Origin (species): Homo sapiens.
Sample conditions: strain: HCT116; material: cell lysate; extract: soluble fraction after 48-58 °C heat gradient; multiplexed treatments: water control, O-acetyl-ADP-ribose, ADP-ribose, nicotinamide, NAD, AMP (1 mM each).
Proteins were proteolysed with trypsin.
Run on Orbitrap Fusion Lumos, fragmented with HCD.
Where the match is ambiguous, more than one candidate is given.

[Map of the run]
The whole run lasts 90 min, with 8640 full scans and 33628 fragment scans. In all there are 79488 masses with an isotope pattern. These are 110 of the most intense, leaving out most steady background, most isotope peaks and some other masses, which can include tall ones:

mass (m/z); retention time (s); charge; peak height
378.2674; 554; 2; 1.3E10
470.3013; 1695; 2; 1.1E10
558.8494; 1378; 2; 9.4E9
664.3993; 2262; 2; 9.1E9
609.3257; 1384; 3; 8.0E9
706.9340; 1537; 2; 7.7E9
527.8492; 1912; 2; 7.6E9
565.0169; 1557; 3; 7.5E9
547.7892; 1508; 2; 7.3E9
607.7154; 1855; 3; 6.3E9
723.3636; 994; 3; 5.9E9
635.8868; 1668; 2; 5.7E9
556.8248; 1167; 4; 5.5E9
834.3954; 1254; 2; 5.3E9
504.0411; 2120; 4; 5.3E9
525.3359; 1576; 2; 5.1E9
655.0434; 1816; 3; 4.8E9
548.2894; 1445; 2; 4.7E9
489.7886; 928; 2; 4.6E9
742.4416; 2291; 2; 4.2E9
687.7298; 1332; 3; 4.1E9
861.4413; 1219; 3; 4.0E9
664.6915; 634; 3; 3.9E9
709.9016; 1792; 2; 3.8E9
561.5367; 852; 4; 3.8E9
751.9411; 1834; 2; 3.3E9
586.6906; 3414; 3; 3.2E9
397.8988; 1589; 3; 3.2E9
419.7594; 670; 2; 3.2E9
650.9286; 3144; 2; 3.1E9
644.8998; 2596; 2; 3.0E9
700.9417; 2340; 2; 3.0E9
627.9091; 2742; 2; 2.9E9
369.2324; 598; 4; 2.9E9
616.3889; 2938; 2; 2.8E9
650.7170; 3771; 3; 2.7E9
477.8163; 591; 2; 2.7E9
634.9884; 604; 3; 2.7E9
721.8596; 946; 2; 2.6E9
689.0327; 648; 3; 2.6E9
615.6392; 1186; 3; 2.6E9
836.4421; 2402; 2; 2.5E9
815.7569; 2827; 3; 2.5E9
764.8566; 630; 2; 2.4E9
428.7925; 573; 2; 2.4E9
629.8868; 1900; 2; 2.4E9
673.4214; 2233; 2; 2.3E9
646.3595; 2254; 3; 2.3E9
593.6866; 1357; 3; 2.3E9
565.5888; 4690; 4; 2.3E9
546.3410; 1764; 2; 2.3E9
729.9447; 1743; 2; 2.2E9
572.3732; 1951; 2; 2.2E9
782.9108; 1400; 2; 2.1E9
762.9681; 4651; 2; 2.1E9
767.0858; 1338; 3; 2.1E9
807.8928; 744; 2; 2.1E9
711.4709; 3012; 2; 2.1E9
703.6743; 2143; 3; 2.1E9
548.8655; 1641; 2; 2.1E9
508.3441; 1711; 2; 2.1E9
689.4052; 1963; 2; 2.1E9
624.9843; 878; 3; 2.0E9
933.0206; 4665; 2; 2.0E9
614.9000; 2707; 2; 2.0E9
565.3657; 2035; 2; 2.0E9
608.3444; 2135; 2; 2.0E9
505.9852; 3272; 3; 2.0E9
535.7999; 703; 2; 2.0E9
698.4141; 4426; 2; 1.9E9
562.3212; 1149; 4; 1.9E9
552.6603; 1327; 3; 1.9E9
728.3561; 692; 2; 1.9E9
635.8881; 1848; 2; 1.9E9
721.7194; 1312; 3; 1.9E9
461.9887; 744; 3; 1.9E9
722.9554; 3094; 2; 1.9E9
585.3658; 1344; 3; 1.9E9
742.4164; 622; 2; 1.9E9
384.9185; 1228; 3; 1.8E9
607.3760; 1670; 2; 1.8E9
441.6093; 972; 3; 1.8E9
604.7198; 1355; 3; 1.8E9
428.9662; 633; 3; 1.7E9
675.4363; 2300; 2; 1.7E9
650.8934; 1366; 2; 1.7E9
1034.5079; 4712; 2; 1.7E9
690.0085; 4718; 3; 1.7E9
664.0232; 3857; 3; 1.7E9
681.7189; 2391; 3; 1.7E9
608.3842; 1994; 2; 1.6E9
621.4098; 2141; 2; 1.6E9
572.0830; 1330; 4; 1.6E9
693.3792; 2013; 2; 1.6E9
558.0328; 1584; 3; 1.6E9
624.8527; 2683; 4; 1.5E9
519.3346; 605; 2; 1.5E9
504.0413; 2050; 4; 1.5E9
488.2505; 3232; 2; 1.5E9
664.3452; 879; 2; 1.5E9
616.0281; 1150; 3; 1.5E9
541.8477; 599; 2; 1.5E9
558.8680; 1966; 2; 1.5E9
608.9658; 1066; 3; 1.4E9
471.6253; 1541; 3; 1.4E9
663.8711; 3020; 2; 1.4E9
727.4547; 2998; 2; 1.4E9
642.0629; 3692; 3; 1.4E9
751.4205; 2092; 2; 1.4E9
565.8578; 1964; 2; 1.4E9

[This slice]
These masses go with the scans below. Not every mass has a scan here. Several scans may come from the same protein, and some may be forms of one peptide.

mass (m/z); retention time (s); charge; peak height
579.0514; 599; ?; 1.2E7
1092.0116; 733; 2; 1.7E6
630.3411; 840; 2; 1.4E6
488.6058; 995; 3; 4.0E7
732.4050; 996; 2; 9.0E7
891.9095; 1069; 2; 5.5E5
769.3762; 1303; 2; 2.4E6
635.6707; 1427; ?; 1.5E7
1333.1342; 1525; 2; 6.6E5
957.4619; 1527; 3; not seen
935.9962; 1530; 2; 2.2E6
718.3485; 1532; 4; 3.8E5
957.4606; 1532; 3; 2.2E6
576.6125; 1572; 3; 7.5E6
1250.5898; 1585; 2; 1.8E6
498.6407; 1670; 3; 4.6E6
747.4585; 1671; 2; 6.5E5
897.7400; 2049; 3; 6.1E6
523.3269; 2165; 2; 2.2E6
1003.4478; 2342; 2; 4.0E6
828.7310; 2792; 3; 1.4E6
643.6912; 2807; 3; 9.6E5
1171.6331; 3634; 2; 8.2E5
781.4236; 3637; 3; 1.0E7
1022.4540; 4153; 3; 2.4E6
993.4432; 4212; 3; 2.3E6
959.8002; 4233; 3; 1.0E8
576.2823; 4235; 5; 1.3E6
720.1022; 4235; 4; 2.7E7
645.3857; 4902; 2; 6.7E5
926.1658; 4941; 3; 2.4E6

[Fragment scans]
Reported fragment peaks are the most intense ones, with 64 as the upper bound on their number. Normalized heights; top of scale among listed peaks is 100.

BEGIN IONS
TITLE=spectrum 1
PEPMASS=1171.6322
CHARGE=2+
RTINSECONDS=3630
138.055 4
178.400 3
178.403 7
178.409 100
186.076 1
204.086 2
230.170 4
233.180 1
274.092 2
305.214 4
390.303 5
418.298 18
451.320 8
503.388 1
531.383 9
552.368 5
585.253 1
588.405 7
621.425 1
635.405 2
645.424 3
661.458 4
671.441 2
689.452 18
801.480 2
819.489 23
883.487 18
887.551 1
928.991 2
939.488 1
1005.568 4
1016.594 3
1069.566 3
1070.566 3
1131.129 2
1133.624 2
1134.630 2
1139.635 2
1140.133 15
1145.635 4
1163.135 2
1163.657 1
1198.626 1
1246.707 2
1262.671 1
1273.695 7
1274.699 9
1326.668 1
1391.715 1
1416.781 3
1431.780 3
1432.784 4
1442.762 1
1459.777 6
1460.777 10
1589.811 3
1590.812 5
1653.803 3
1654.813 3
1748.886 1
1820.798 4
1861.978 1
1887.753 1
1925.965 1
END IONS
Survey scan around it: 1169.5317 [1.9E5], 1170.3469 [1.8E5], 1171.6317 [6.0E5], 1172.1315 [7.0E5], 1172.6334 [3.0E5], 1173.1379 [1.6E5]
Marked peaks:
451.320,y1 +K[+304.2071]
552.368,y2 +T
883.487,y5 +PSM[+15.9949]
1069.566,y6 +W
1326.668,y8 +EQ
1653.803,y11 +PTE
418.298,b1 +[+304.2071]-L
531.383,b2 +L
588.405,b3 +G
689.452,b4 +T
887.551,b6 +PT
1016.594,b7 +E
1145.635,b8 +E
1273.695,b9 +Q
1459.777,b10 +W
635.405,y3-CH4SO
819.489,y5-CH4SO
1005.568,y6-CH4SO
1133.624,y7-CH4SO
1262.671,y8-CH4SO
1391.715,y9-CH4SO
1589.811,y11-CH4SO
671.441,b4-H2O
390.303,a1
503.388,a2
661.458,a4
1431.780,a10
1139.635,prec-CH4SO++
585.253,internal PTEEQ
305.214,intact tag
1070.566,y6 13C
1134.630,y7-CH4SO 13C
1274.699,b9 13C
1432.784,a10 13C
1460.777,b10 13C
1590.812,y11-CH4SO 13C
1654.813,y11 13C
Ranking:
* [+304.2071]-LLGTPTEEQWPSM[+15.9949]TK[+304.2071] (99%)

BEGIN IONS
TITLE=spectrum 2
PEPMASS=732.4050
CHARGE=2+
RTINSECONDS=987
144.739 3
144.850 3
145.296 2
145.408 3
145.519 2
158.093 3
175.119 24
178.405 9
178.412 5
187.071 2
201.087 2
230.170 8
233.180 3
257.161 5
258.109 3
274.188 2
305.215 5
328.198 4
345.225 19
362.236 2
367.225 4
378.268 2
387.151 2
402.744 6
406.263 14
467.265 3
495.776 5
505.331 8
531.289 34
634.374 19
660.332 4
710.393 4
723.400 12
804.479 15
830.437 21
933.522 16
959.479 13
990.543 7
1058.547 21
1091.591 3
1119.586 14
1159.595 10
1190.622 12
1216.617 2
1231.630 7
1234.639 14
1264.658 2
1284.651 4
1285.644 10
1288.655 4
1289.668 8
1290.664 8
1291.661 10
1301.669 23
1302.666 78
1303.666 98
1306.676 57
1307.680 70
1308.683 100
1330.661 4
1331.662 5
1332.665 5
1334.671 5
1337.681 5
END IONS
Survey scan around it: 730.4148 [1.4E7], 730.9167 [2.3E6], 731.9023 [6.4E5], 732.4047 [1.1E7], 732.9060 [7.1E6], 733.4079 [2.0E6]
Marked peaks:
175.119,y1 +R
274.188,y2 +V
345.225,y3 +A
531.289,y5 +GE
660.332,y6 +E
830.437,y8 +VA
959.479,y9 +E
1058.547,y10 +V
406.263,b1 +[+304.2071]-T
505.331,b2 +V
634.374,b3 +E
804.479,b5 +VA
933.522,b6 +E
990.543,b7 +G
1119.586,b8 +E
1190.622,b9 +A
158.093,y1-NH3
257.161,y2-NH3
328.198,y3-NH3
378.268,a1
1091.591,a8
723.400,prec-H2O++
258.109,internal AEG
387.151,internal AEGE
305.215,intact tag
Ranking:
* [+304.2071]-TVEVAEGEAVR (99%)

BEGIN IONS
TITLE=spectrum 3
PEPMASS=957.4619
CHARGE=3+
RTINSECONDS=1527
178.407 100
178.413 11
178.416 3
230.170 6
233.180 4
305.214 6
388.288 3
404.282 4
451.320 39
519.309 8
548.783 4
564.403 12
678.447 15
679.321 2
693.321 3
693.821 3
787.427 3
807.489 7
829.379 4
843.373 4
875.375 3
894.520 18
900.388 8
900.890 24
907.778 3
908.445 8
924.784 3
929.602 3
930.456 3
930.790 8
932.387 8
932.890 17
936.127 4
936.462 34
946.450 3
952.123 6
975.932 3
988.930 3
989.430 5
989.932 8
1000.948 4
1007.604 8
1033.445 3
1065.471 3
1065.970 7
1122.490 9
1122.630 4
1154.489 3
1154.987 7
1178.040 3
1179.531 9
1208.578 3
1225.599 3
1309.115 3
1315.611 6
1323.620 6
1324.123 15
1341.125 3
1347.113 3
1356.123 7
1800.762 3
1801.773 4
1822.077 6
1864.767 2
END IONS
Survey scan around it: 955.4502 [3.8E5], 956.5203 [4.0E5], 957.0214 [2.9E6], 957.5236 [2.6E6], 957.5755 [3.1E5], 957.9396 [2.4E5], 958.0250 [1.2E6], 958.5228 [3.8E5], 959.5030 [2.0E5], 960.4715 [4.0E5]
Marked peaks:
451.320,y1 +K[+304.2071]
564.403,y2 +I
678.447,y3 +N
807.489,y4 +E
894.520,y5 +S
1007.604,y6 +L
1122.630,y7 +D
404.282,b1 +[+304.2071]-V
519.309,b2 +D
548.783,b6++
1225.599,b7 +E
693.321,b8++ +C[+57.0215]
932.387,b12++
988.930,b13++ +L
787.427,b4-NH3
1208.578,b7-NH3
936.127,prec-CH4SO+++
305.214,intact tag
693.821,b8++ 13C
932.890,b12++ 13C
989.430,b13++ 13C
989.932,b13++ 13C2
Ranking:
* [+304.2071]-VDREYEEC[+57.0215]M[+15.9949]SEDLSENIK[+304.2071] (99%)

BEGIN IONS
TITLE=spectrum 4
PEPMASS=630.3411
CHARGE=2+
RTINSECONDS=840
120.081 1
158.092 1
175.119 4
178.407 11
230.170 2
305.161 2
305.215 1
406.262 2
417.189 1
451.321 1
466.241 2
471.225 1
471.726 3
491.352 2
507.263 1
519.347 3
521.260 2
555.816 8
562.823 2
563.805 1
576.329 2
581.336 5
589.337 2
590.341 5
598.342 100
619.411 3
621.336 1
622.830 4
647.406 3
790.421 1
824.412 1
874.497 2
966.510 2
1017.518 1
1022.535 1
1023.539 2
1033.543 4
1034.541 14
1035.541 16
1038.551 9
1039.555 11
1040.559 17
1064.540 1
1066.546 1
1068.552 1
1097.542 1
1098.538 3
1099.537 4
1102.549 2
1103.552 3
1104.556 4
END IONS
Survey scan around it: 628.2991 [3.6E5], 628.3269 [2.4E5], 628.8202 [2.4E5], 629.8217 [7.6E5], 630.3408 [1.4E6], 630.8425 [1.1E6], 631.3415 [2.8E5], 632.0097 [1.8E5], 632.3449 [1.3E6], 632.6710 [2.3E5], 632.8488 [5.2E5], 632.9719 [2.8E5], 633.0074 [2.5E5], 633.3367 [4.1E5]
Marked peaks:
175.119,y1 +R
466.241,y4 +GSF
406.262,b1 +[+304.2071]-T
519.347,b2 +I
647.406,b3 +Q
158.092,y1-NH3
305.161,y2-NH3
790.421,y7-CH4SO
874.497,b6-CH4SO
491.352,a2
619.411,a3
598.342,prec-CH4SO++
621.336,prec-H2O++
120.081,immonium F
305.215,intact tag
Ranking:
* [+304.2071]-TIQM[+15.9949]GSFR (90%)

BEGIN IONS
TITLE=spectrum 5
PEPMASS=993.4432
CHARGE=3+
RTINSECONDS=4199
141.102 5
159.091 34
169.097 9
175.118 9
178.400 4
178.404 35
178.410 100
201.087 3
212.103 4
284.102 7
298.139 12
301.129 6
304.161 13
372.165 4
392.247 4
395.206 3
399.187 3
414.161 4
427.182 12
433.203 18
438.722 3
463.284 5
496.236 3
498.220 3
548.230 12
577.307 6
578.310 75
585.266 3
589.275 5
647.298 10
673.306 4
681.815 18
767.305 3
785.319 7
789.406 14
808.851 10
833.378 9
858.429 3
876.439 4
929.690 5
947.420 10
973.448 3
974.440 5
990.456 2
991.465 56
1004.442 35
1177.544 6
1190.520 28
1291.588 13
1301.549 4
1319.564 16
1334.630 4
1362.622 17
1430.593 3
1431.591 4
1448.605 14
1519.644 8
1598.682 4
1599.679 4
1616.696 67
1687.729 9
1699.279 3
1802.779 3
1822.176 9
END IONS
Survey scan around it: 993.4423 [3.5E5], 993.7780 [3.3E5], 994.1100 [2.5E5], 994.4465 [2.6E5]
Marked peaks:
175.118,y1 +R
304.161,y2 +E
433.203,y3 +E
548.230,y4 +D
647.298,y5 +V
833.378,y6 +W
947.420,y7 +N
1004.442,y8 +G
1190.520,y9 +W
1319.564,y10 +E
1448.605,y11 +E
1519.644,y12 +A
1616.696,y13 +P
808.851,y13++
1687.729,y14 +A
392.247,b1 +[+304.2071]-S
463.284,b2 +A
578.310,b3 +D
789.406,b5 +PN
876.439,b6 +S
991.465,b7 +D
1177.544,b8 +W
1291.588,b9 +N
1362.622,b10 +A
1301.549,y10-H2O
1430.593,y11-H2O
1431.591,y11-NH3
1598.682,y13-H2O
1599.679,y13-NH3
858.429,b6-H2O
973.448,b7-H2O
974.440,b7-NH3
1334.630,a10
141.102,internal AP-CO
169.097,internal AP
201.087,internal AE
212.103,internal PN
298.139,internal PAE
301.129,internal WN
372.165,internal WNA
414.161,internal DPNS
427.182,internal PAEE
159.091,immonium W
Ranking:
* [+304.2071]-SADPNSDWNAPAEEWGNWVDEER (99%)

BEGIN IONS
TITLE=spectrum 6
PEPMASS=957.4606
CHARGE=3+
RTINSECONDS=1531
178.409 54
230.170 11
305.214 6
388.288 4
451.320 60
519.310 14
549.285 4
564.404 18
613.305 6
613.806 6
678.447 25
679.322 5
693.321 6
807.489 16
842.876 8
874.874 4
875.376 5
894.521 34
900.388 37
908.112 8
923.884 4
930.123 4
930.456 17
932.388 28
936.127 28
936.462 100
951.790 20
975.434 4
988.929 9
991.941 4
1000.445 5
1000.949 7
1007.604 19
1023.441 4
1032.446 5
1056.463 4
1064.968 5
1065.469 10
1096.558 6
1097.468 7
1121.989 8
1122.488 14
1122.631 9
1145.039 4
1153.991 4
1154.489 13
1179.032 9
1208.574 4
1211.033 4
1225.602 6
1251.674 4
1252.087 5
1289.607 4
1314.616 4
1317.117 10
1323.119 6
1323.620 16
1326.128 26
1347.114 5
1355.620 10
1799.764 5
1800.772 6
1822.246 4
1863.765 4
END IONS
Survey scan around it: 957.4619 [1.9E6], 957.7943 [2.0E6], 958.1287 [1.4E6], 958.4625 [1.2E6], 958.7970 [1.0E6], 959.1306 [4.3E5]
The same precursor as scan 3 and at about the same time. Shared peaks include scan 3's b13++, y1, y2, y3, y4, y5, y6 and y7.
Marked peaks:
451.320,y1 +K[+304.2071]
564.404,y2 +I
678.447,y3 +N
807.489,y4 +E
894.521,y5 +S
1007.604,y6 +L
1122.631,y7 +D
1251.674,y8 +E
519.310,b2 +[+304.2071]-VD
1096.558,b6
1225.602,b7 +E
613.305,b7++
693.321,b8++ +C[+57.0215]
874.874,b11++ +M[+15.9949]SE
1863.765,b12 +D
932.388,b12++
988.929,b13++ +L
1032.446,b14++ +S
1153.991,b16++ +EN
1208.574,b7-NH3
1799.764,b12-CH4SO
1023.441,b14-H2O++
936.127,prec-CH4SO+++
951.790,prec-NH3+++
305.214,intact tag
613.806,b7++ 13C
875.376,b11++ 13C
1800.772,b12-CH4SO 13C
Ranking:
* [+304.2071]-VDREYEEC[+57.0215]M[+15.9949]SEDLSENIK[+304.2071] (99%)

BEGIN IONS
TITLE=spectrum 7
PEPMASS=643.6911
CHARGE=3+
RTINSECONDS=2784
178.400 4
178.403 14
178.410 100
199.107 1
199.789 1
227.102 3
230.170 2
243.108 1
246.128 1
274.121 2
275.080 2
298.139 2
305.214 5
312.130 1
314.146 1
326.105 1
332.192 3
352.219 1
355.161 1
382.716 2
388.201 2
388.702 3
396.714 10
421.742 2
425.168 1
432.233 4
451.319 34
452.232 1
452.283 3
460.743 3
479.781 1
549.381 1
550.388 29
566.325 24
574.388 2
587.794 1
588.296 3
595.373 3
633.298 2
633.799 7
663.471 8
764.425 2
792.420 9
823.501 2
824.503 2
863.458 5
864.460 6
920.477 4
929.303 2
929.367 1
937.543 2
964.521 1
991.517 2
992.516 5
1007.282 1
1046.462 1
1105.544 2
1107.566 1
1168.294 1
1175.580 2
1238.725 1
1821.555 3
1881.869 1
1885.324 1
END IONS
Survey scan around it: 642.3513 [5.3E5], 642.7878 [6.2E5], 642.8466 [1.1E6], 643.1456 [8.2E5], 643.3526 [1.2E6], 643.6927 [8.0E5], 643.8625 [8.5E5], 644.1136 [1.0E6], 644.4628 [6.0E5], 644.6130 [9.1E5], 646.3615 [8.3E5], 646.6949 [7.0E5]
Marked peaks:
451.319,y1 +K[+304.2071]
550.388,y2 +V
663.471,y3 +L
823.501,y4 +C[+57.0215]
937.543,y5 +N
452.283,b1 +[+304.2071]-F
566.325,b2 +N
792.420,b4 +PE
863.458,b5 +A
920.477,b6 +G
991.517,b7 +A
764.425,a4
243.108,internal GAN
298.139,internal PEA
314.146,internal AGAN
355.161,internal PEAG
305.214,intact tag
824.503,y4 13C
864.460,b5 13C
992.516,b7 13C
Ranking:
* [+304.2071]-FNPEAGANC[+57.0215]LVK[+304.2071] selected as M+1 (99%)

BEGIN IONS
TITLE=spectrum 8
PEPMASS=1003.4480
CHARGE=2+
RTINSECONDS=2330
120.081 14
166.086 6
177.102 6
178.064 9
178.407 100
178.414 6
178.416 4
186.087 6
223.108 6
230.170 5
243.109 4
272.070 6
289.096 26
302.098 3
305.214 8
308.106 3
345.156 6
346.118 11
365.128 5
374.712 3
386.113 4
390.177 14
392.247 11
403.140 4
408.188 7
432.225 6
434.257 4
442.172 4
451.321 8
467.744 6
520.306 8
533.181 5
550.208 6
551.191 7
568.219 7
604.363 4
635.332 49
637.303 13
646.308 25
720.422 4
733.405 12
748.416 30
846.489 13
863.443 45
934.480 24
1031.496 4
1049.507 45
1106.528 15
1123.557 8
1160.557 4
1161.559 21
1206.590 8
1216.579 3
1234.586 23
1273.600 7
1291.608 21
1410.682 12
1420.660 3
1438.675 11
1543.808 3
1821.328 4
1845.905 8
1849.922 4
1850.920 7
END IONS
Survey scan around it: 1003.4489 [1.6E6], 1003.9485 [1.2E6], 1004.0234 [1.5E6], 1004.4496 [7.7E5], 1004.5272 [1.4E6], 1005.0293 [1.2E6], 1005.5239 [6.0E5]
Marked peaks:
166.086,y1 +F
223.108,y2 +G
408.188,y4 +QG
568.219,y5 +C[+57.0215]
392.247,b1 +[+304.2071]-S
520.306,b2 +Q
635.332,b3 +D
748.416,b4 +I
863.443,b5 +D
934.480,b6 +A
1049.507,b7 +D
1106.528,b8 +G
1234.586,b9 +Q
1291.608,b10 +G
1438.675,b11 +F
390.177,y4-H2O
551.191,y5-NH3
1031.496,b7-H2O
1216.579,b9-H2O
1273.600,b10-H2O
1420.660,b11-H2O
720.422,a4
1206.590,a9
1410.682,a11
186.087,internal GQ
243.109,internal GQG
289.096,internal C[+57.0215]Q
302.098,internal DAD
308.106,internal FC[+57.0215]
346.118,internal C[+57.0215]QG
365.128,internal GFC[+57.0215]
403.140,internal C[+57.0215]QGG
120.081,immonium F
305.214,intact tag
Ranking:
* [+304.2071]-SQDIDADGQGFC[+57.0215]QGGF (99%)

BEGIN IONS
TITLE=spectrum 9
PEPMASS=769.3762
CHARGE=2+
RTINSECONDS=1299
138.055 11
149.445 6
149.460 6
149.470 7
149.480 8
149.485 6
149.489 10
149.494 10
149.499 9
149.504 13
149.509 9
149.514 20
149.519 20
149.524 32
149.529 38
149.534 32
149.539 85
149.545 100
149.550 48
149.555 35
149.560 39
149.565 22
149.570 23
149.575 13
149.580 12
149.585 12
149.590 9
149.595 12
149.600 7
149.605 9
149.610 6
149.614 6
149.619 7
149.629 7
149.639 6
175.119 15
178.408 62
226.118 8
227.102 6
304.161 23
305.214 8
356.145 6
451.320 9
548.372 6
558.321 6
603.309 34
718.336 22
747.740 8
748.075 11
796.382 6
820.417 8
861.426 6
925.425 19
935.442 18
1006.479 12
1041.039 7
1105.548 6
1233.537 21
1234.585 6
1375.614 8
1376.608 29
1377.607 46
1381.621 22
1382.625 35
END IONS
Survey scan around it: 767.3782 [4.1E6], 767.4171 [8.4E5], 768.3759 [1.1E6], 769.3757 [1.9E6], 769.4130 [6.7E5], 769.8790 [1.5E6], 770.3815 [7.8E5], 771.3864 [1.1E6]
Marked peaks:
175.119,y1 +R
304.161,y2 +E
603.309,y5 +AVE
718.336,y6 +D
558.321,b3 +[+304.2071]-E[-18.0106]AA
820.417,b5 +FD
935.442,b6 +D
1006.479,b7 +A
1105.548,b8 +V
1234.585,b9 +E
305.214,intact tag
Ranking:
* [+304.2071]-E[-18.0106]AAFDDAVEER (35%)
* [+304.2071]-EAAFD[-18.0106]DAVEER (5%)
The doubt is over which residue is modified.

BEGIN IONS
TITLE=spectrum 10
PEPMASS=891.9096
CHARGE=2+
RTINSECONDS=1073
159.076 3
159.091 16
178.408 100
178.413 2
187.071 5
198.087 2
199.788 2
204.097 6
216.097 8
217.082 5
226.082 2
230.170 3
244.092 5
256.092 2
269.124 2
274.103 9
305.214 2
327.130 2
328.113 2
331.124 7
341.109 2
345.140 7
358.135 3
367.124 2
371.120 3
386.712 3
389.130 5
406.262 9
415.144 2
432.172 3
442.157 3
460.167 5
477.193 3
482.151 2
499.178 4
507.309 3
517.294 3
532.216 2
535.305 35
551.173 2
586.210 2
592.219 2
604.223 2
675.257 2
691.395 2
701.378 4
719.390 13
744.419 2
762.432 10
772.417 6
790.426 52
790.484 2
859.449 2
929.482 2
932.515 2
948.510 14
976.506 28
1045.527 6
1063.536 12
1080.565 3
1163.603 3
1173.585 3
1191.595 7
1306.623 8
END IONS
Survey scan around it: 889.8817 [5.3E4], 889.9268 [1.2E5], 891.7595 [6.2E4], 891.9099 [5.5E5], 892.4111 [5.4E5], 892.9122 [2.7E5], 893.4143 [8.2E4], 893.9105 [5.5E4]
Marked peaks:
204.097,y2 +AN
477.193,y5 +TGD
592.219,y6 +D
406.262,b1 +[+304.2071]-T
535.305,b2 +E
719.390,b4 +PS
790.426,b5 +A
976.506,b6 +W
1063.536,b7 +S
1191.595,b8 +Q
1306.623,b9 +D
187.071,y2-NH3
358.135,y4-H2O
460.167,y5-NH3
517.294,b2-H2O
701.378,b4-H2O
772.417,b5-H2O
1045.527,b7-H2O
1173.585,b8-H2O
507.309,a2
691.395,a4
762.432,a5
948.510,a6
1163.603,a8
159.076,internal SA
198.087,internal SQ-H2O
216.097,internal SQ
217.082,internal DT
244.092,internal QD
256.092,internal DTG-H2O
274.103,internal DTG
327.130,internal QDT-H2O
331.124,internal SQD
345.140,internal QDT
389.130,internal DTGD
432.172,internal SQDT
159.091,immonium W
305.214,intact tag
Ranking:
* [+304.2071]-TEPSAWSQDTGDAN (99%)

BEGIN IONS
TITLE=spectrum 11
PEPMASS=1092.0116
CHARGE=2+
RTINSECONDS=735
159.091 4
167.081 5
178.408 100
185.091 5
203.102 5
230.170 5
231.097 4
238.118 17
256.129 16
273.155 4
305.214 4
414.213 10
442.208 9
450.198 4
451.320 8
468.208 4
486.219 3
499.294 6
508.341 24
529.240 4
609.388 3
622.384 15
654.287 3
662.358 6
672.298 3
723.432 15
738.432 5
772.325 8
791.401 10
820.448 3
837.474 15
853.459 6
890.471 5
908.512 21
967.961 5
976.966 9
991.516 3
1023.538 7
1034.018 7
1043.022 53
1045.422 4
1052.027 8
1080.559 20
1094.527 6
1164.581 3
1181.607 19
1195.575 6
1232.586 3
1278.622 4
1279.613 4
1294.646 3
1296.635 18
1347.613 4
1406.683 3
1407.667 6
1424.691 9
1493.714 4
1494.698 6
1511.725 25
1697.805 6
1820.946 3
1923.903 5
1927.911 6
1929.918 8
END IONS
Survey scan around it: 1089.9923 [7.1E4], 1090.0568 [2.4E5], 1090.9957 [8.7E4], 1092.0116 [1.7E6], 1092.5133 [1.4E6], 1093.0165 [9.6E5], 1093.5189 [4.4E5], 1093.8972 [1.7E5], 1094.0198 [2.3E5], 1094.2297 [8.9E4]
Marked peaks:
451.320,y1 +K[+304.2071]
508.341,y2 +G
622.384,y3 +N
723.432,y4 +T
837.474,y5 +N
908.512,y6 +A
1023.538,y7 +D
1080.559,y8 +G
1181.607,y9 +T
1296.635,y10 +D
1424.691,y11 +Q
1511.725,y12 +S
1697.805,y13 +W
976.966,y16++ +PSA
231.097,b2 +TE
486.219,b5 +PSA
672.298,b6 +W
820.448,y5-NH3
1164.581,y9-NH3
1278.622,y10-H2O
1279.613,y10-NH3
1406.683,y11-H2O
1407.667,y11-NH3
1493.714,y12-H2O
1494.698,y12-NH3
967.961,y16-H2O++
468.208,b5-H2O
654.287,b6-H2O
203.102,a2
167.081,internal PS-H2O
185.091,internal PS
238.118,internal PSA-H2O
256.129,internal PSA
442.208,internal PSAW
529.240,internal PSAWS
159.091,immonium W
305.214,intact tag
Ranking:
* TEPSAWSQDTGDANTNGK[+304.2071] (99%)

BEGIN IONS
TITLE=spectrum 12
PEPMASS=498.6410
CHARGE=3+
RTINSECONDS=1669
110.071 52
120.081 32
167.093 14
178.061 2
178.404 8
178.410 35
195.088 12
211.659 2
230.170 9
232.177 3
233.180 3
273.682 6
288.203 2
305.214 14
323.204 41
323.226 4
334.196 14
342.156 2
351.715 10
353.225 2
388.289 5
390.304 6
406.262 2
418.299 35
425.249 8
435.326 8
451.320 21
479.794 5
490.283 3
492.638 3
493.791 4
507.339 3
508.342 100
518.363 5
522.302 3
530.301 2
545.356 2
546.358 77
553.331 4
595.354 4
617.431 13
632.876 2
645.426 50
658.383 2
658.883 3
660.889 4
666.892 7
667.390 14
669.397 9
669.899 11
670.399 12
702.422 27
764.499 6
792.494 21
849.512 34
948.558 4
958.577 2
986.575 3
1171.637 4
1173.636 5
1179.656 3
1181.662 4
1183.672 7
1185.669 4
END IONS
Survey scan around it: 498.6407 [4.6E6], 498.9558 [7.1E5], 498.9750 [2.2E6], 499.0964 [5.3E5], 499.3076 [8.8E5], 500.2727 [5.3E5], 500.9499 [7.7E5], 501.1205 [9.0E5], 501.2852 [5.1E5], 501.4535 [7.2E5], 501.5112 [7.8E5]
Marked peaks:
451.320,y1 +K[+304.2071]
508.342,y2 +G
323.204,y3++ +H
702.422,y4 +G
351.715,y4++
425.249,y5++ +F
948.558,y6 +V
418.299,b1 +[+304.2071]-L
546.358,b2 +Q
645.426,b3 +V
792.494,b4 +F
849.512,b5 +G
986.575,b6 +H
493.791,b6++
522.302,b7++ +G
530.301,y7-NH3++
390.304,a1
518.363,a2
617.431,a3
764.499,a4
958.577,a6
492.638,prec-H2O+++
167.093,internal GH-CO
195.088,internal GH
342.156,internal FGH
110.071,immonium H
120.081,immonium F
305.214,intact tag
Ranking:
* [+304.2071]-LQVFGHGK[+304.2071] (99%)

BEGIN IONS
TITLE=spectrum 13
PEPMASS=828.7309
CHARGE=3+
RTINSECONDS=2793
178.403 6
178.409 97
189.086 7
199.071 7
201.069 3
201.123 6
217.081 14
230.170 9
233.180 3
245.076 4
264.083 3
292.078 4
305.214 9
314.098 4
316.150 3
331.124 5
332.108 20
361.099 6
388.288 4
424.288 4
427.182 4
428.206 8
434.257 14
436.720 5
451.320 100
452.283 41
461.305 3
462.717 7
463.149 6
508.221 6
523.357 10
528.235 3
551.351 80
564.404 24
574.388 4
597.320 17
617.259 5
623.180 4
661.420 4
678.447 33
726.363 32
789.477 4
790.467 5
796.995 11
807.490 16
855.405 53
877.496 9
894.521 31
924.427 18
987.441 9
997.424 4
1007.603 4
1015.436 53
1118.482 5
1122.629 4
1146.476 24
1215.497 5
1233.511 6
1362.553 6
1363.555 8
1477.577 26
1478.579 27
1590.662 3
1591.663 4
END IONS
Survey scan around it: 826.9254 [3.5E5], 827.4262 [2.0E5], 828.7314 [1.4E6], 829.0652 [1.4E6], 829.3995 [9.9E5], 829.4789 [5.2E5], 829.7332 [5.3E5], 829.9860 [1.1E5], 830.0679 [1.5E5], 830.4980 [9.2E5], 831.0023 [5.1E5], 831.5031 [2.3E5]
Against scan 6, this peptide measures about 386.19 Da lighter. Shared peaks include that scan's y1, y2, y3, y4, y5, y6 and y7. Shifted by that mass: scan 6's b12 to 1477.577 (b9 here).
Marked peaks:
451.320,y1 +K[+304.2071]
564.404,y2 +I
678.447,y3 +N
807.490,y4 +E
894.521,y5 +S
1007.603,y6 +L
1122.629,y7 +D
434.257,b1 +[+304.2071]-E
597.320,b2 +Y
726.363,b3 +E
855.405,b4 +E
1015.436,b5 +C[+57.0215]
1146.476,b6 +M
1233.511,b7 +S
1362.553,b8 +E
1477.577,b9 +D
1590.662,b10 +L
661.420,y3-NH3
789.477,y4-H2O
790.467,y4-NH3
877.496,y5-NH3
997.424,b5-H2O
1215.497,b7-H2O
987.441,a5
1118.482,a6
189.086,internal SE-CO
199.071,internal SE-H2O
201.123,internal LS
217.081,internal SE
245.076,internal ED
264.083,internal C[+57.0215]M-CO
292.078,internal C[+57.0215]M
314.098,internal SED-H2O
316.150,internal DLS
331.124,internal SEN
332.108,internal SED
463.149,internal MSED
305.214,intact tag
1363.555,b8 13C
1478.579,b9 13C
1591.663,b10 13C
Ranking:
* [+304.2071]-EYEEC[+57.0215]MSEDLSENIK[+304.2071] (99%)

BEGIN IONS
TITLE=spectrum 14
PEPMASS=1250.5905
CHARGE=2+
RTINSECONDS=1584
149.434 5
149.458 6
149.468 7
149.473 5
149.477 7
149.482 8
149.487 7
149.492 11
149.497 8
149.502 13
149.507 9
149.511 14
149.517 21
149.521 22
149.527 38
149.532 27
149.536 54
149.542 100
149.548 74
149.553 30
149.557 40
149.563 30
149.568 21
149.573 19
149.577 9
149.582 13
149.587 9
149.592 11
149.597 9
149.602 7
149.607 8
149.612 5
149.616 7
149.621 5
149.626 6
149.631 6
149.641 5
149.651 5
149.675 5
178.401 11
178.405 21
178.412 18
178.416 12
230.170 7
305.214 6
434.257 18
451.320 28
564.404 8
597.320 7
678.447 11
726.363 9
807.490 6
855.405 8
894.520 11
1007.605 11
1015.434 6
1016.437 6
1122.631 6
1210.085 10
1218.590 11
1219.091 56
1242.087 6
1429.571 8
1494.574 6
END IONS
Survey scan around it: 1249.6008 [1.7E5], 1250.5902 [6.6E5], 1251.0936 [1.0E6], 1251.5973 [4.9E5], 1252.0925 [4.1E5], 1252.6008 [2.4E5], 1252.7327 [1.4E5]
Compared with scan 13, this peptide measures about 16.00 Da heavier. The peaks in common include that scan's b5, y1, y2, y3, y4, y5, y6 and y7.
Marked peaks:
451.320,y1 +K[+304.2071]
564.404,y2 +I
678.447,y3 +N
807.490,y4 +E
894.520,y5 +S
1007.605,y6 +L
1122.631,y7 +D
434.257,b1 +[+304.2071]-E
597.320,b2 +Y
726.363,b3 +E
855.405,b4 +E
1015.434,b5 +C[+57.0215]
1429.571,b9-CH4SO
1218.590,prec-CH4SO++
305.214,intact tag
1016.437,b5 13C
Ranking:
* [+304.2071]-EYEEC[+57.0215]M[+15.9949]SEDLSENIK[+304.2071] (90%)

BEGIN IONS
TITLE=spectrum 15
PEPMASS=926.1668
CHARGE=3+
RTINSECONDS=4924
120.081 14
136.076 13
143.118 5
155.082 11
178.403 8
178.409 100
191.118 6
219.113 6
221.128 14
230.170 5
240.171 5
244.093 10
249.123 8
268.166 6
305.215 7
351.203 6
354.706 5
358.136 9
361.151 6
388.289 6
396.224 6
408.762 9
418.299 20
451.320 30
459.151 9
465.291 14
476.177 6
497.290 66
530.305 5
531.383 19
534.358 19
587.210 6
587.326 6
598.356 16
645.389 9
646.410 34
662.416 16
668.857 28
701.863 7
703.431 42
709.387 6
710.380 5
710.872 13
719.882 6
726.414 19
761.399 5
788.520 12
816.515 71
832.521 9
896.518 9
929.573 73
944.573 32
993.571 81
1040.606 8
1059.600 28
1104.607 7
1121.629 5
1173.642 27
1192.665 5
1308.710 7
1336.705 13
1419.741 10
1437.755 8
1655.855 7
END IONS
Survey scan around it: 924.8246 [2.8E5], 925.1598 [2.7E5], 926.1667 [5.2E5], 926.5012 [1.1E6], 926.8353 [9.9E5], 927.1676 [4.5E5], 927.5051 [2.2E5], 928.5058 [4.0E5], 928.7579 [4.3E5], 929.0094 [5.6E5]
Marked peaks:
451.320,y1 +K[+304.2071]
598.356,y2 +M[+15.9949]
726.414,y3 +Q
896.518,y5 +GI
993.571,y6 +P
497.290,y6++
1121.629,y7 +Q
1192.665,y8 +A
418.299,b1 +[+304.2071]-L
531.383,b2 +L
646.410,b3 +D
703.431,b4 +G
816.515,b5 +I
944.573,b6 +Q
1059.600,b7 +D
1173.642,b8 +N
1336.705,b9 +Y
1437.755,b10 +T
1655.855,b12 +FA
534.358,y2-CH4SO
662.416,y3-CH4SO
709.387,y3-NH3
832.521,y5-CH4SO
929.573,y6-CH4SO
465.291,y6-CH4SO++
1104.607,y7-NH3
1419.741,b10-H2O
788.520,a5
1308.710,a9
155.082,internal PG
191.118,internal FA-CO
219.113,internal FA
221.128,internal TF-CO
244.093,internal QD
249.123,internal TF
268.166,internal PGI
358.136,internal QDN
396.224,internal QPGI
120.081,immonium F
136.076,immonium Y
305.215,intact tag
Ranking:
* [+304.2071]-LLDGIQDNYTFAQPGIQM[+15.9949]K[+304.2071] (99%)

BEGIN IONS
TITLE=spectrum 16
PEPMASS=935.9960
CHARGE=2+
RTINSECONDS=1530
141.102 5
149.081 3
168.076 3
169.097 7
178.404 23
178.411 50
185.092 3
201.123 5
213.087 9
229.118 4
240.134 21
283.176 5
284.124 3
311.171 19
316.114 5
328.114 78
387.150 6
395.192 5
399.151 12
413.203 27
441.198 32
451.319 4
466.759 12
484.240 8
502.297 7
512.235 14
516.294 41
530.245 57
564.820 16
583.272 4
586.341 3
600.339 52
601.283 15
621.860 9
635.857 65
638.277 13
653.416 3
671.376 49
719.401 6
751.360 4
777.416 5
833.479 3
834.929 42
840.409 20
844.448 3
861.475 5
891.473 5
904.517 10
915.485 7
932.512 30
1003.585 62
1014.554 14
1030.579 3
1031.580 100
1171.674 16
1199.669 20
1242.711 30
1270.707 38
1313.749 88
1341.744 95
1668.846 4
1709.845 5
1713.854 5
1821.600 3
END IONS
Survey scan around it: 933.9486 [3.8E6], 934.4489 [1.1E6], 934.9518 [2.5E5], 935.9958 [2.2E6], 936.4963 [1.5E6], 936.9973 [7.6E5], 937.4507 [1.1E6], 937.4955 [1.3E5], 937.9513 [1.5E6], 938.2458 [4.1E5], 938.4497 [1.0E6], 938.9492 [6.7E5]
Marked peaks:
530.245,y5
601.283,y6 +A
840.409,y9 +PAA
719.401,b3 +[+304.2071]-REE
861.475,b5 +AA
932.512,b6 +A
1031.580,b7 +V
564.820,b8++ +P
1199.669,b9 +A
600.339,b9++
1270.707,b10 +A
635.857,b10++
1341.744,b11 +A
671.376,b11++
777.416,b13++ +PD
1668.846,b14 +D
834.929,b14++
891.473,b15++ +L
512.235,y5-H2O
583.272,y6-H2O
844.448,b5-NH3
915.485,b6-NH3
1014.554,b7-NH3
833.479,a5
904.517,a6
1003.585,a7
1171.674,a9
1242.711,a10
1313.749,a11
141.102,internal PA-CO
169.097,internal PA
185.092,internal PD-CO
201.123,internal DL-CO
213.087,internal PD
229.118,internal DL
240.134,internal PAA
284.124,internal APD
311.171,internal PAAA
328.114,internal PDD
399.151,internal APDD
441.198,internal PDDL
Ranking:
* [+304.2071]-REEAAAVPAAAPDDLA (99%)

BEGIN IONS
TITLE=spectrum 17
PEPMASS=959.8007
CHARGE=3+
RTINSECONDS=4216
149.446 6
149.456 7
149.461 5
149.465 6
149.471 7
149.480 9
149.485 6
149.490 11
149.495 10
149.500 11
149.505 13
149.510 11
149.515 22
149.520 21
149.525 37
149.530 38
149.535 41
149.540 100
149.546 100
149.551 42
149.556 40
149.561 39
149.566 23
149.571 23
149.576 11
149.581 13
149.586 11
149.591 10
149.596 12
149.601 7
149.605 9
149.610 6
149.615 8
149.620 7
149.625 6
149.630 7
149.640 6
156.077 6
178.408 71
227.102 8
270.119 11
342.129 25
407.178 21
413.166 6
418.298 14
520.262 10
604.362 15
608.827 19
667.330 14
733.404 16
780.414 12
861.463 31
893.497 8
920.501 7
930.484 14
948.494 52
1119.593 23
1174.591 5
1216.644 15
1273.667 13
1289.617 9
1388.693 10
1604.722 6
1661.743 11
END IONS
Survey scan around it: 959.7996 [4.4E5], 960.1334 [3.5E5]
Marked peaks:
156.077,y1 +H
270.119,y3 +GG
407.178,y4 +H
520.262,y5 +I
667.330,y6 +F
780.414,y7 +L
893.497,y8 +L
1119.593,y10 +PE
1216.644,y11 +P
608.827,y11++
1273.667,y12 +G
1388.693,y13 +D
418.298,b1 +[+304.2071]-I
604.362,b3 +GE
733.404,b4 +E
861.463,b5 +Q
948.494,b6 +S
1174.591,b8 +PE
1289.617,b9 +D
1604.722,b12 +AED
1661.743,b13 +G
930.484,b6-H2O
920.501,a6
342.129,internal PED
413.166,internal PEDA
Ranking:
* [+304.2071]-IGEEQSPEDAEDGPPELLFIHGGH (99%)

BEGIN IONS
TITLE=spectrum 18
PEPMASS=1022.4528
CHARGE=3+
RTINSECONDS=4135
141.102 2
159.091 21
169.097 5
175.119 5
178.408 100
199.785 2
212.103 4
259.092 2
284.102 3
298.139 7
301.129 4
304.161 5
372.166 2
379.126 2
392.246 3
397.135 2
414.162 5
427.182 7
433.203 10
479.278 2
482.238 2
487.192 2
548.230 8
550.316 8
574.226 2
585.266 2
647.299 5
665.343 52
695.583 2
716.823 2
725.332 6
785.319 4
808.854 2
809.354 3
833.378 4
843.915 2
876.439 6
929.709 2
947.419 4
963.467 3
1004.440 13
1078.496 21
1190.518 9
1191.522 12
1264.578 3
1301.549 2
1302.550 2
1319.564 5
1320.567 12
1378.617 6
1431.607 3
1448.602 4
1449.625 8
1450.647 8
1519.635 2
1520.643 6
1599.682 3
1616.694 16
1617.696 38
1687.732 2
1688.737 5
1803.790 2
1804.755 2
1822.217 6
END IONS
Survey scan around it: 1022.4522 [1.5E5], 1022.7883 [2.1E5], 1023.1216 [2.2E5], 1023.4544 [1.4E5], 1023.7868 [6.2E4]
Against scan 5, this peptide measures about 87.03 Da heavier. Recurring here: scan 5's y8, y9, y10, y11, y12, y13, y13++ and y14. Shifted by that mass: that scan's b2 to 550.316 (b3 here), b3 to 665.343 (b4 here), b5 to 876.439 (b6 here), b6 to 963.467 (b7 here), b7 to 1078.496 (b8 here).
Marked peaks:
175.119,y1 +R
304.161,y2 +E
433.203,y3 +E
548.230,y4 +D
647.299,y5 +V
833.378,y6 +W
947.419,y7 +N
1004.440,y8 +G
1190.518,y9 +W
1319.564,y10 +E
1448.602,y11 +E
1519.635,y12 +A
1616.694,y13 +P
808.854,y13++
1687.732,y14 +A
392.246,b1 +[+304.2071]-S
479.278,b2 +S
550.316,b3 +A
665.343,b4 +D
876.439,b6 +PN
963.467,b7 +S
1078.496,b8 +D
1264.578,b9 +W
1378.617,b10 +N
1301.549,y10-H2O
1599.682,y13-NH3
141.102,internal AP-CO
169.097,internal AP
212.103,internal PN
259.092,internal EE
298.139,internal PAE
301.129,internal WN
372.166,internal WNA
414.162,internal DPNS
427.182,internal PAEE
487.192,internal DWNA
159.091,immonium W
809.354,y13++ 13C
1191.522,y9 13C
1302.550,y10-H2O 13C
Ranking:
* [+304.2071]-SSADPNSDWNAPAEEWGNWVDEER (99%)

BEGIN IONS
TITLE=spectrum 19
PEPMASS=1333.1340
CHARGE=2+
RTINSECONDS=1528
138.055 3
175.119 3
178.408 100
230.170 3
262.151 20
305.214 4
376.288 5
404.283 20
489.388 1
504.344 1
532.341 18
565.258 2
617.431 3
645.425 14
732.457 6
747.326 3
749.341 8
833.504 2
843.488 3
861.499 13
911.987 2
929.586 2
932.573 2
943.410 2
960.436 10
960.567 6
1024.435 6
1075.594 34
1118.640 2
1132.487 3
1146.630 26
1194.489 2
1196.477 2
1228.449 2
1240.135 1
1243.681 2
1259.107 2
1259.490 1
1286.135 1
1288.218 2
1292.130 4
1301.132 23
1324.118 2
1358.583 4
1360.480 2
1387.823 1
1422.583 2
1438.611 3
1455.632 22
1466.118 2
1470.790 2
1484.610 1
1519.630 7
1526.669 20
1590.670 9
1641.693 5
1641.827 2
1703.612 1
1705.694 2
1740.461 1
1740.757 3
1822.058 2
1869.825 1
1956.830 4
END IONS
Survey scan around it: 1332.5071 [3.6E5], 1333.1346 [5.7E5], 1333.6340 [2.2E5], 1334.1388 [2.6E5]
Marked peaks:
175.119,y1 +R
262.151,y2 +S
565.258,y5 +STD
749.341,y7 +PS
1024.435,y9 +QM[+15.9949]
1196.477,y11 +GD
1422.583,y13 +PE
1519.630,y14 +P
1590.670,y15 +A
1705.694,y16 +D
404.283,b1 +[+304.2071]-V
532.341,b2 +Q
645.425,b3 +I
732.457,b4 +S
861.499,b5 +E
960.567,b6 +V
1075.594,b7 +D
1146.630,b8 +A
1243.681,b9 +P
1641.827,b13
960.436,y9-CH4SO
1132.487,y11-CH4SO
1358.583,y13-CH4SO
1455.632,y14-CH4SO
1526.669,y15-CH4SO
1641.693,y16-CH4SO
1740.757,y17-CH4SO
1956.830,y19-CH4SO
843.488,b5-H2O
376.288,a1
504.344,a2
617.431,a3
833.504,a5
932.573,a6
1118.640,a8
1301.132,prec-CH4SO++
1324.118,prec-H2O++
305.214,intact tag
Ranking:
* [+304.2071]-VQISEVDAPPEGDQM[+15.9949]PSSTDSR (99%)

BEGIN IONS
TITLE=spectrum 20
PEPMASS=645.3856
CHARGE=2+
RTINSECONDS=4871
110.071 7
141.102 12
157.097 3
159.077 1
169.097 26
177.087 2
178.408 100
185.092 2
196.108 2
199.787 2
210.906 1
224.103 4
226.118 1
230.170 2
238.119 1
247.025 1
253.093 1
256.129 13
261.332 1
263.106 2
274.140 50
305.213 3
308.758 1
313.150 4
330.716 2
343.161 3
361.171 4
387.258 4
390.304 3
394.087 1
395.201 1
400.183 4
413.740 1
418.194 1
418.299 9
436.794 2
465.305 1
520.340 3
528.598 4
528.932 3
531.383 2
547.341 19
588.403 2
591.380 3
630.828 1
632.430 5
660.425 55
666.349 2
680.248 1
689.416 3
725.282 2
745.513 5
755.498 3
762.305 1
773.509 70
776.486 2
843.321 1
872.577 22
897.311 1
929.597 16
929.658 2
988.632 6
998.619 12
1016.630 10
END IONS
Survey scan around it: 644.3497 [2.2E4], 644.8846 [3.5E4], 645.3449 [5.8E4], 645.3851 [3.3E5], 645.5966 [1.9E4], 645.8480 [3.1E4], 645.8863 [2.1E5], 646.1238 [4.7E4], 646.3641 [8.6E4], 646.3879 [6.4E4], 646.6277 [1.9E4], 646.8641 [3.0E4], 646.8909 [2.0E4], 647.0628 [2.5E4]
Marked peaks:
177.087,y2 +AS
274.140,y3 +P
361.171,y4 +S
418.194,y5 +G
418.299,b1 +[+304.2071]-L
547.341,b2 +E
660.425,b3 +L
773.509,b4 +L
872.577,b5 +V
929.597,b6 +G
1016.630,b7 +S
159.077,y2-H2O
256.129,y3-H2O
343.161,y4-H2O
400.183,y5-H2O
755.498,b4-H2O
998.619,b7-H2O
390.304,a1
632.430,a3
745.513,a4
988.632,a7
141.102,internal PA-CO
157.097,internal VG
169.097,internal PA
185.092,internal SP
313.150,internal GSPA
305.213,intact tag
Ranking:
* [+304.2071]-LELLVGSPAS (99%)

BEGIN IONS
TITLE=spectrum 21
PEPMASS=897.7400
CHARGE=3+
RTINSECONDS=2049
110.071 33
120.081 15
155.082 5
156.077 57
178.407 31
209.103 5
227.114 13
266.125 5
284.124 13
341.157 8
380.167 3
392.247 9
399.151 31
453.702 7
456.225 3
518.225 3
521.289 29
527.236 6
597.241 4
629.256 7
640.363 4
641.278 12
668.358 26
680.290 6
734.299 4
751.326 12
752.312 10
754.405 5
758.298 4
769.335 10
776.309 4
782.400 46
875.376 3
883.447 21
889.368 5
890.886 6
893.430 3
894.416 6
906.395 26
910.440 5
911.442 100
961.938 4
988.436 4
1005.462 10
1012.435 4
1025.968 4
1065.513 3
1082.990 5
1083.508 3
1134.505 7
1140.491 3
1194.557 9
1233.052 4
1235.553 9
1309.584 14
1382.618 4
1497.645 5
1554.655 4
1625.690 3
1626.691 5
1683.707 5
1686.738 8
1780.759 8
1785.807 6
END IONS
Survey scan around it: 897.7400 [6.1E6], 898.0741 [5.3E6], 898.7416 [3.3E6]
Marked peaks:
156.077,y1 +H
227.114,y2 +A
341.157,y3 +N
527.236,y4 +W
641.278,y5 +N
769.335,y6 +Q
906.395,y7 +H
453.702,y7++
1005.462,y8 +V
1134.505,y9 +E
1235.553,y10 +T
1382.618,y11 +F
1497.645,y12 +D
1626.691,y13 +E
1683.707,y14 +G
1780.759,y15 +P
890.886,y15++
1012.435,y17++ +NE
392.247,b1 +[+304.2071]-S
521.289,b2 +E
668.358,b3 +F
782.400,b4 +N
911.442,b5 +E
1065.513,b7 +PG
1194.557,b8 +E
1309.584,b9 +D
1686.738,b12 +FTE
1785.807,b13 +V
961.938,b14++ +H
1025.968,b15++ +Q
1082.990,b16++ +N
1233.052,b18++ +WN
209.103,y2-H2O
752.312,y6-NH3
889.368,y7-NH3
988.436,y8-NH3
893.430,b5-H2O
894.416,b5-NH3
640.363,a3
754.405,a4
883.447,a5
155.082,internal PG
266.125,internal HQ
284.124,internal EPG
380.167,internal HQN
399.151,internal PGED
110.071,immonium H
120.081,immonium F
Ranking:
* [+304.2071]-SEFNEPGEDFTEVHQNWNAH (99%)

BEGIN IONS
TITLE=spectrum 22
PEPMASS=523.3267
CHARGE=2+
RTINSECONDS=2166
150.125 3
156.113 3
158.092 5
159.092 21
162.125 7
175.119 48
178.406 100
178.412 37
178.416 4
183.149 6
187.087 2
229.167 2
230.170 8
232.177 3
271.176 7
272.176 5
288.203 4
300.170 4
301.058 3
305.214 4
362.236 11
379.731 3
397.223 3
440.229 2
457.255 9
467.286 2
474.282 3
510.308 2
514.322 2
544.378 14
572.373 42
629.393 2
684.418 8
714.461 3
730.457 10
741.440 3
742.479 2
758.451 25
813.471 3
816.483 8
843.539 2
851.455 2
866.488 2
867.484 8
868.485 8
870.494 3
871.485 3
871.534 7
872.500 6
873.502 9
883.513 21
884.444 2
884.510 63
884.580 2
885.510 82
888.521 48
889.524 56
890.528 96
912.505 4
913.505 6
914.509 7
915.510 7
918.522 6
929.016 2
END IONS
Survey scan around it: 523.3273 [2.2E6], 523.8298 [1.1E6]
Marked peaks: none
Ranking: no reliable match

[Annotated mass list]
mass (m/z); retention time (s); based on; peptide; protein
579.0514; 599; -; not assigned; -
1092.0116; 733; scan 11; TEPSAWSQDTGDANTNGK[+304.2071]; MTDH
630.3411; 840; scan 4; [+304.2071]-TIQM[+15.9949]GSFR; CNPY2
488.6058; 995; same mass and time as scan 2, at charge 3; [+304.2071]-TVEVAEGEAVR; MTDH
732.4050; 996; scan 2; [+304.2071]-TVEVAEGEAVR; MTDH
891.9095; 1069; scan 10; [+304.2071]-TEPSAWSQDTGDAN; MTDH
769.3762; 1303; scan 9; [+304.2071]-E[-18.0106]AAFDDAVEER (only a guess); RBBP4, if the peptide is right
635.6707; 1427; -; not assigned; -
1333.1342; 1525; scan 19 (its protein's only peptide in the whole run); [+304.2071]-VQISEVDAPPEGDQM[+15.9949]PSSTDSR; RASSF2 (rests on one peptide)
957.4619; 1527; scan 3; [+304.2071]-VDREYEEC[+57.0215]M[+15.9949]SEDLSENIK[+304.2071]; NDC80
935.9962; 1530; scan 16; [+304.2071]-REEAAAVPAAAPDDLA; MTDH
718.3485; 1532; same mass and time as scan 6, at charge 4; [+304.2071]-VDREYEEC[+57.0215]M[+15.9949]SEDLSENIK[+304.2071]; NDC80
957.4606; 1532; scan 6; [+304.2071]-VDREYEEC[+57.0215]M[+15.9949]SEDLSENIK[+304.2071]; NDC80
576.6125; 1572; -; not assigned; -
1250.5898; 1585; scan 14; [+304.2071]-EYEEC[+57.0215]M[+15.9949]SEDLSENIK[+304.2071]; NDC80
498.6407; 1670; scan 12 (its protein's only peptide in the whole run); [+304.2071]-LQVFGHGK[+304.2071]; SLC12A7 (or a close relative) (rests on one peptide)
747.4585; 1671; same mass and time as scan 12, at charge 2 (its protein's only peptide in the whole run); [+304.2071]-LQVFGHGK[+304.2071]; SLC12A7 (or a close relative) (rests on one peptide)
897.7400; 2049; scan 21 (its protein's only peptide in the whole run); [+304.2071]-SEFNEPGEDFTEVHQNWNAH; NAF1 (rests on one peptide)
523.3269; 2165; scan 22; not assigned; -
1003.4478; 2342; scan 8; [+304.2071]-SQDIDADGQGFC[+57.0215]QGGF; ITGAV
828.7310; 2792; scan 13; [+304.2071]-EYEEC[+57.0215]MSEDLSENIK[+304.2071]; NDC80
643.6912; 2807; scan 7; [+304.2071]-FNPEAGANC[+57.0215]LVK[+304.2071] selected as M+1; NDC80
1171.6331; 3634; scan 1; [+304.2071]-LLGTPTEEQWPSM[+15.9949]TK[+304.2071]; CDK5
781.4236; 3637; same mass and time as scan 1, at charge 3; [+304.2071]-LLGTPTEEQWPSM[+15.9949]TK[+304.2071]; CDK5
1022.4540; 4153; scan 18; [+304.2071]-SSADPNSDWNAPAEEWGNWVDEER; MTDH
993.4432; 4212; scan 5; [+304.2071]-SADPNSDWNAPAEEWGNWVDEER; MTDH
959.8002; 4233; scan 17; [+304.2071]-IGEEQSPEDAEDGPPELLFIHGGH; RBBP4
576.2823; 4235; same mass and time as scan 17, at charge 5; [+304.2071]-IGEEQSPEDAEDGPPELLFIHGGH; RBBP4
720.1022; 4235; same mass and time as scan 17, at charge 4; [+304.2071]-IGEEQSPEDAEDGPPELLFIHGGH; RBBP4
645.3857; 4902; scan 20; [+304.2071]-LELLVGSPAS; TBCB
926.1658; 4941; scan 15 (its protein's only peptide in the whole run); [+304.2071]-LLDGIQDNYTFAQPGIQM[+15.9949]K[+304.2071]; TBC1D22A (rests on one peptide)

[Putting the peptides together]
- Scans 2, 5, 10, 11, 16 and 18: 6 peptides of Protein LYRIC (MTDH, Q86UE4). These scans cover residues 89-104, 132-142, 317-334 and 386-409 of its 582 residues.
- Scans 3, 6, 7, 13 and 14: 3 peptides of Kinetochore protein NDC80 homolog (NDC80, O14777). These scans cover residues 441-452 and 607-624 of its 642 residues.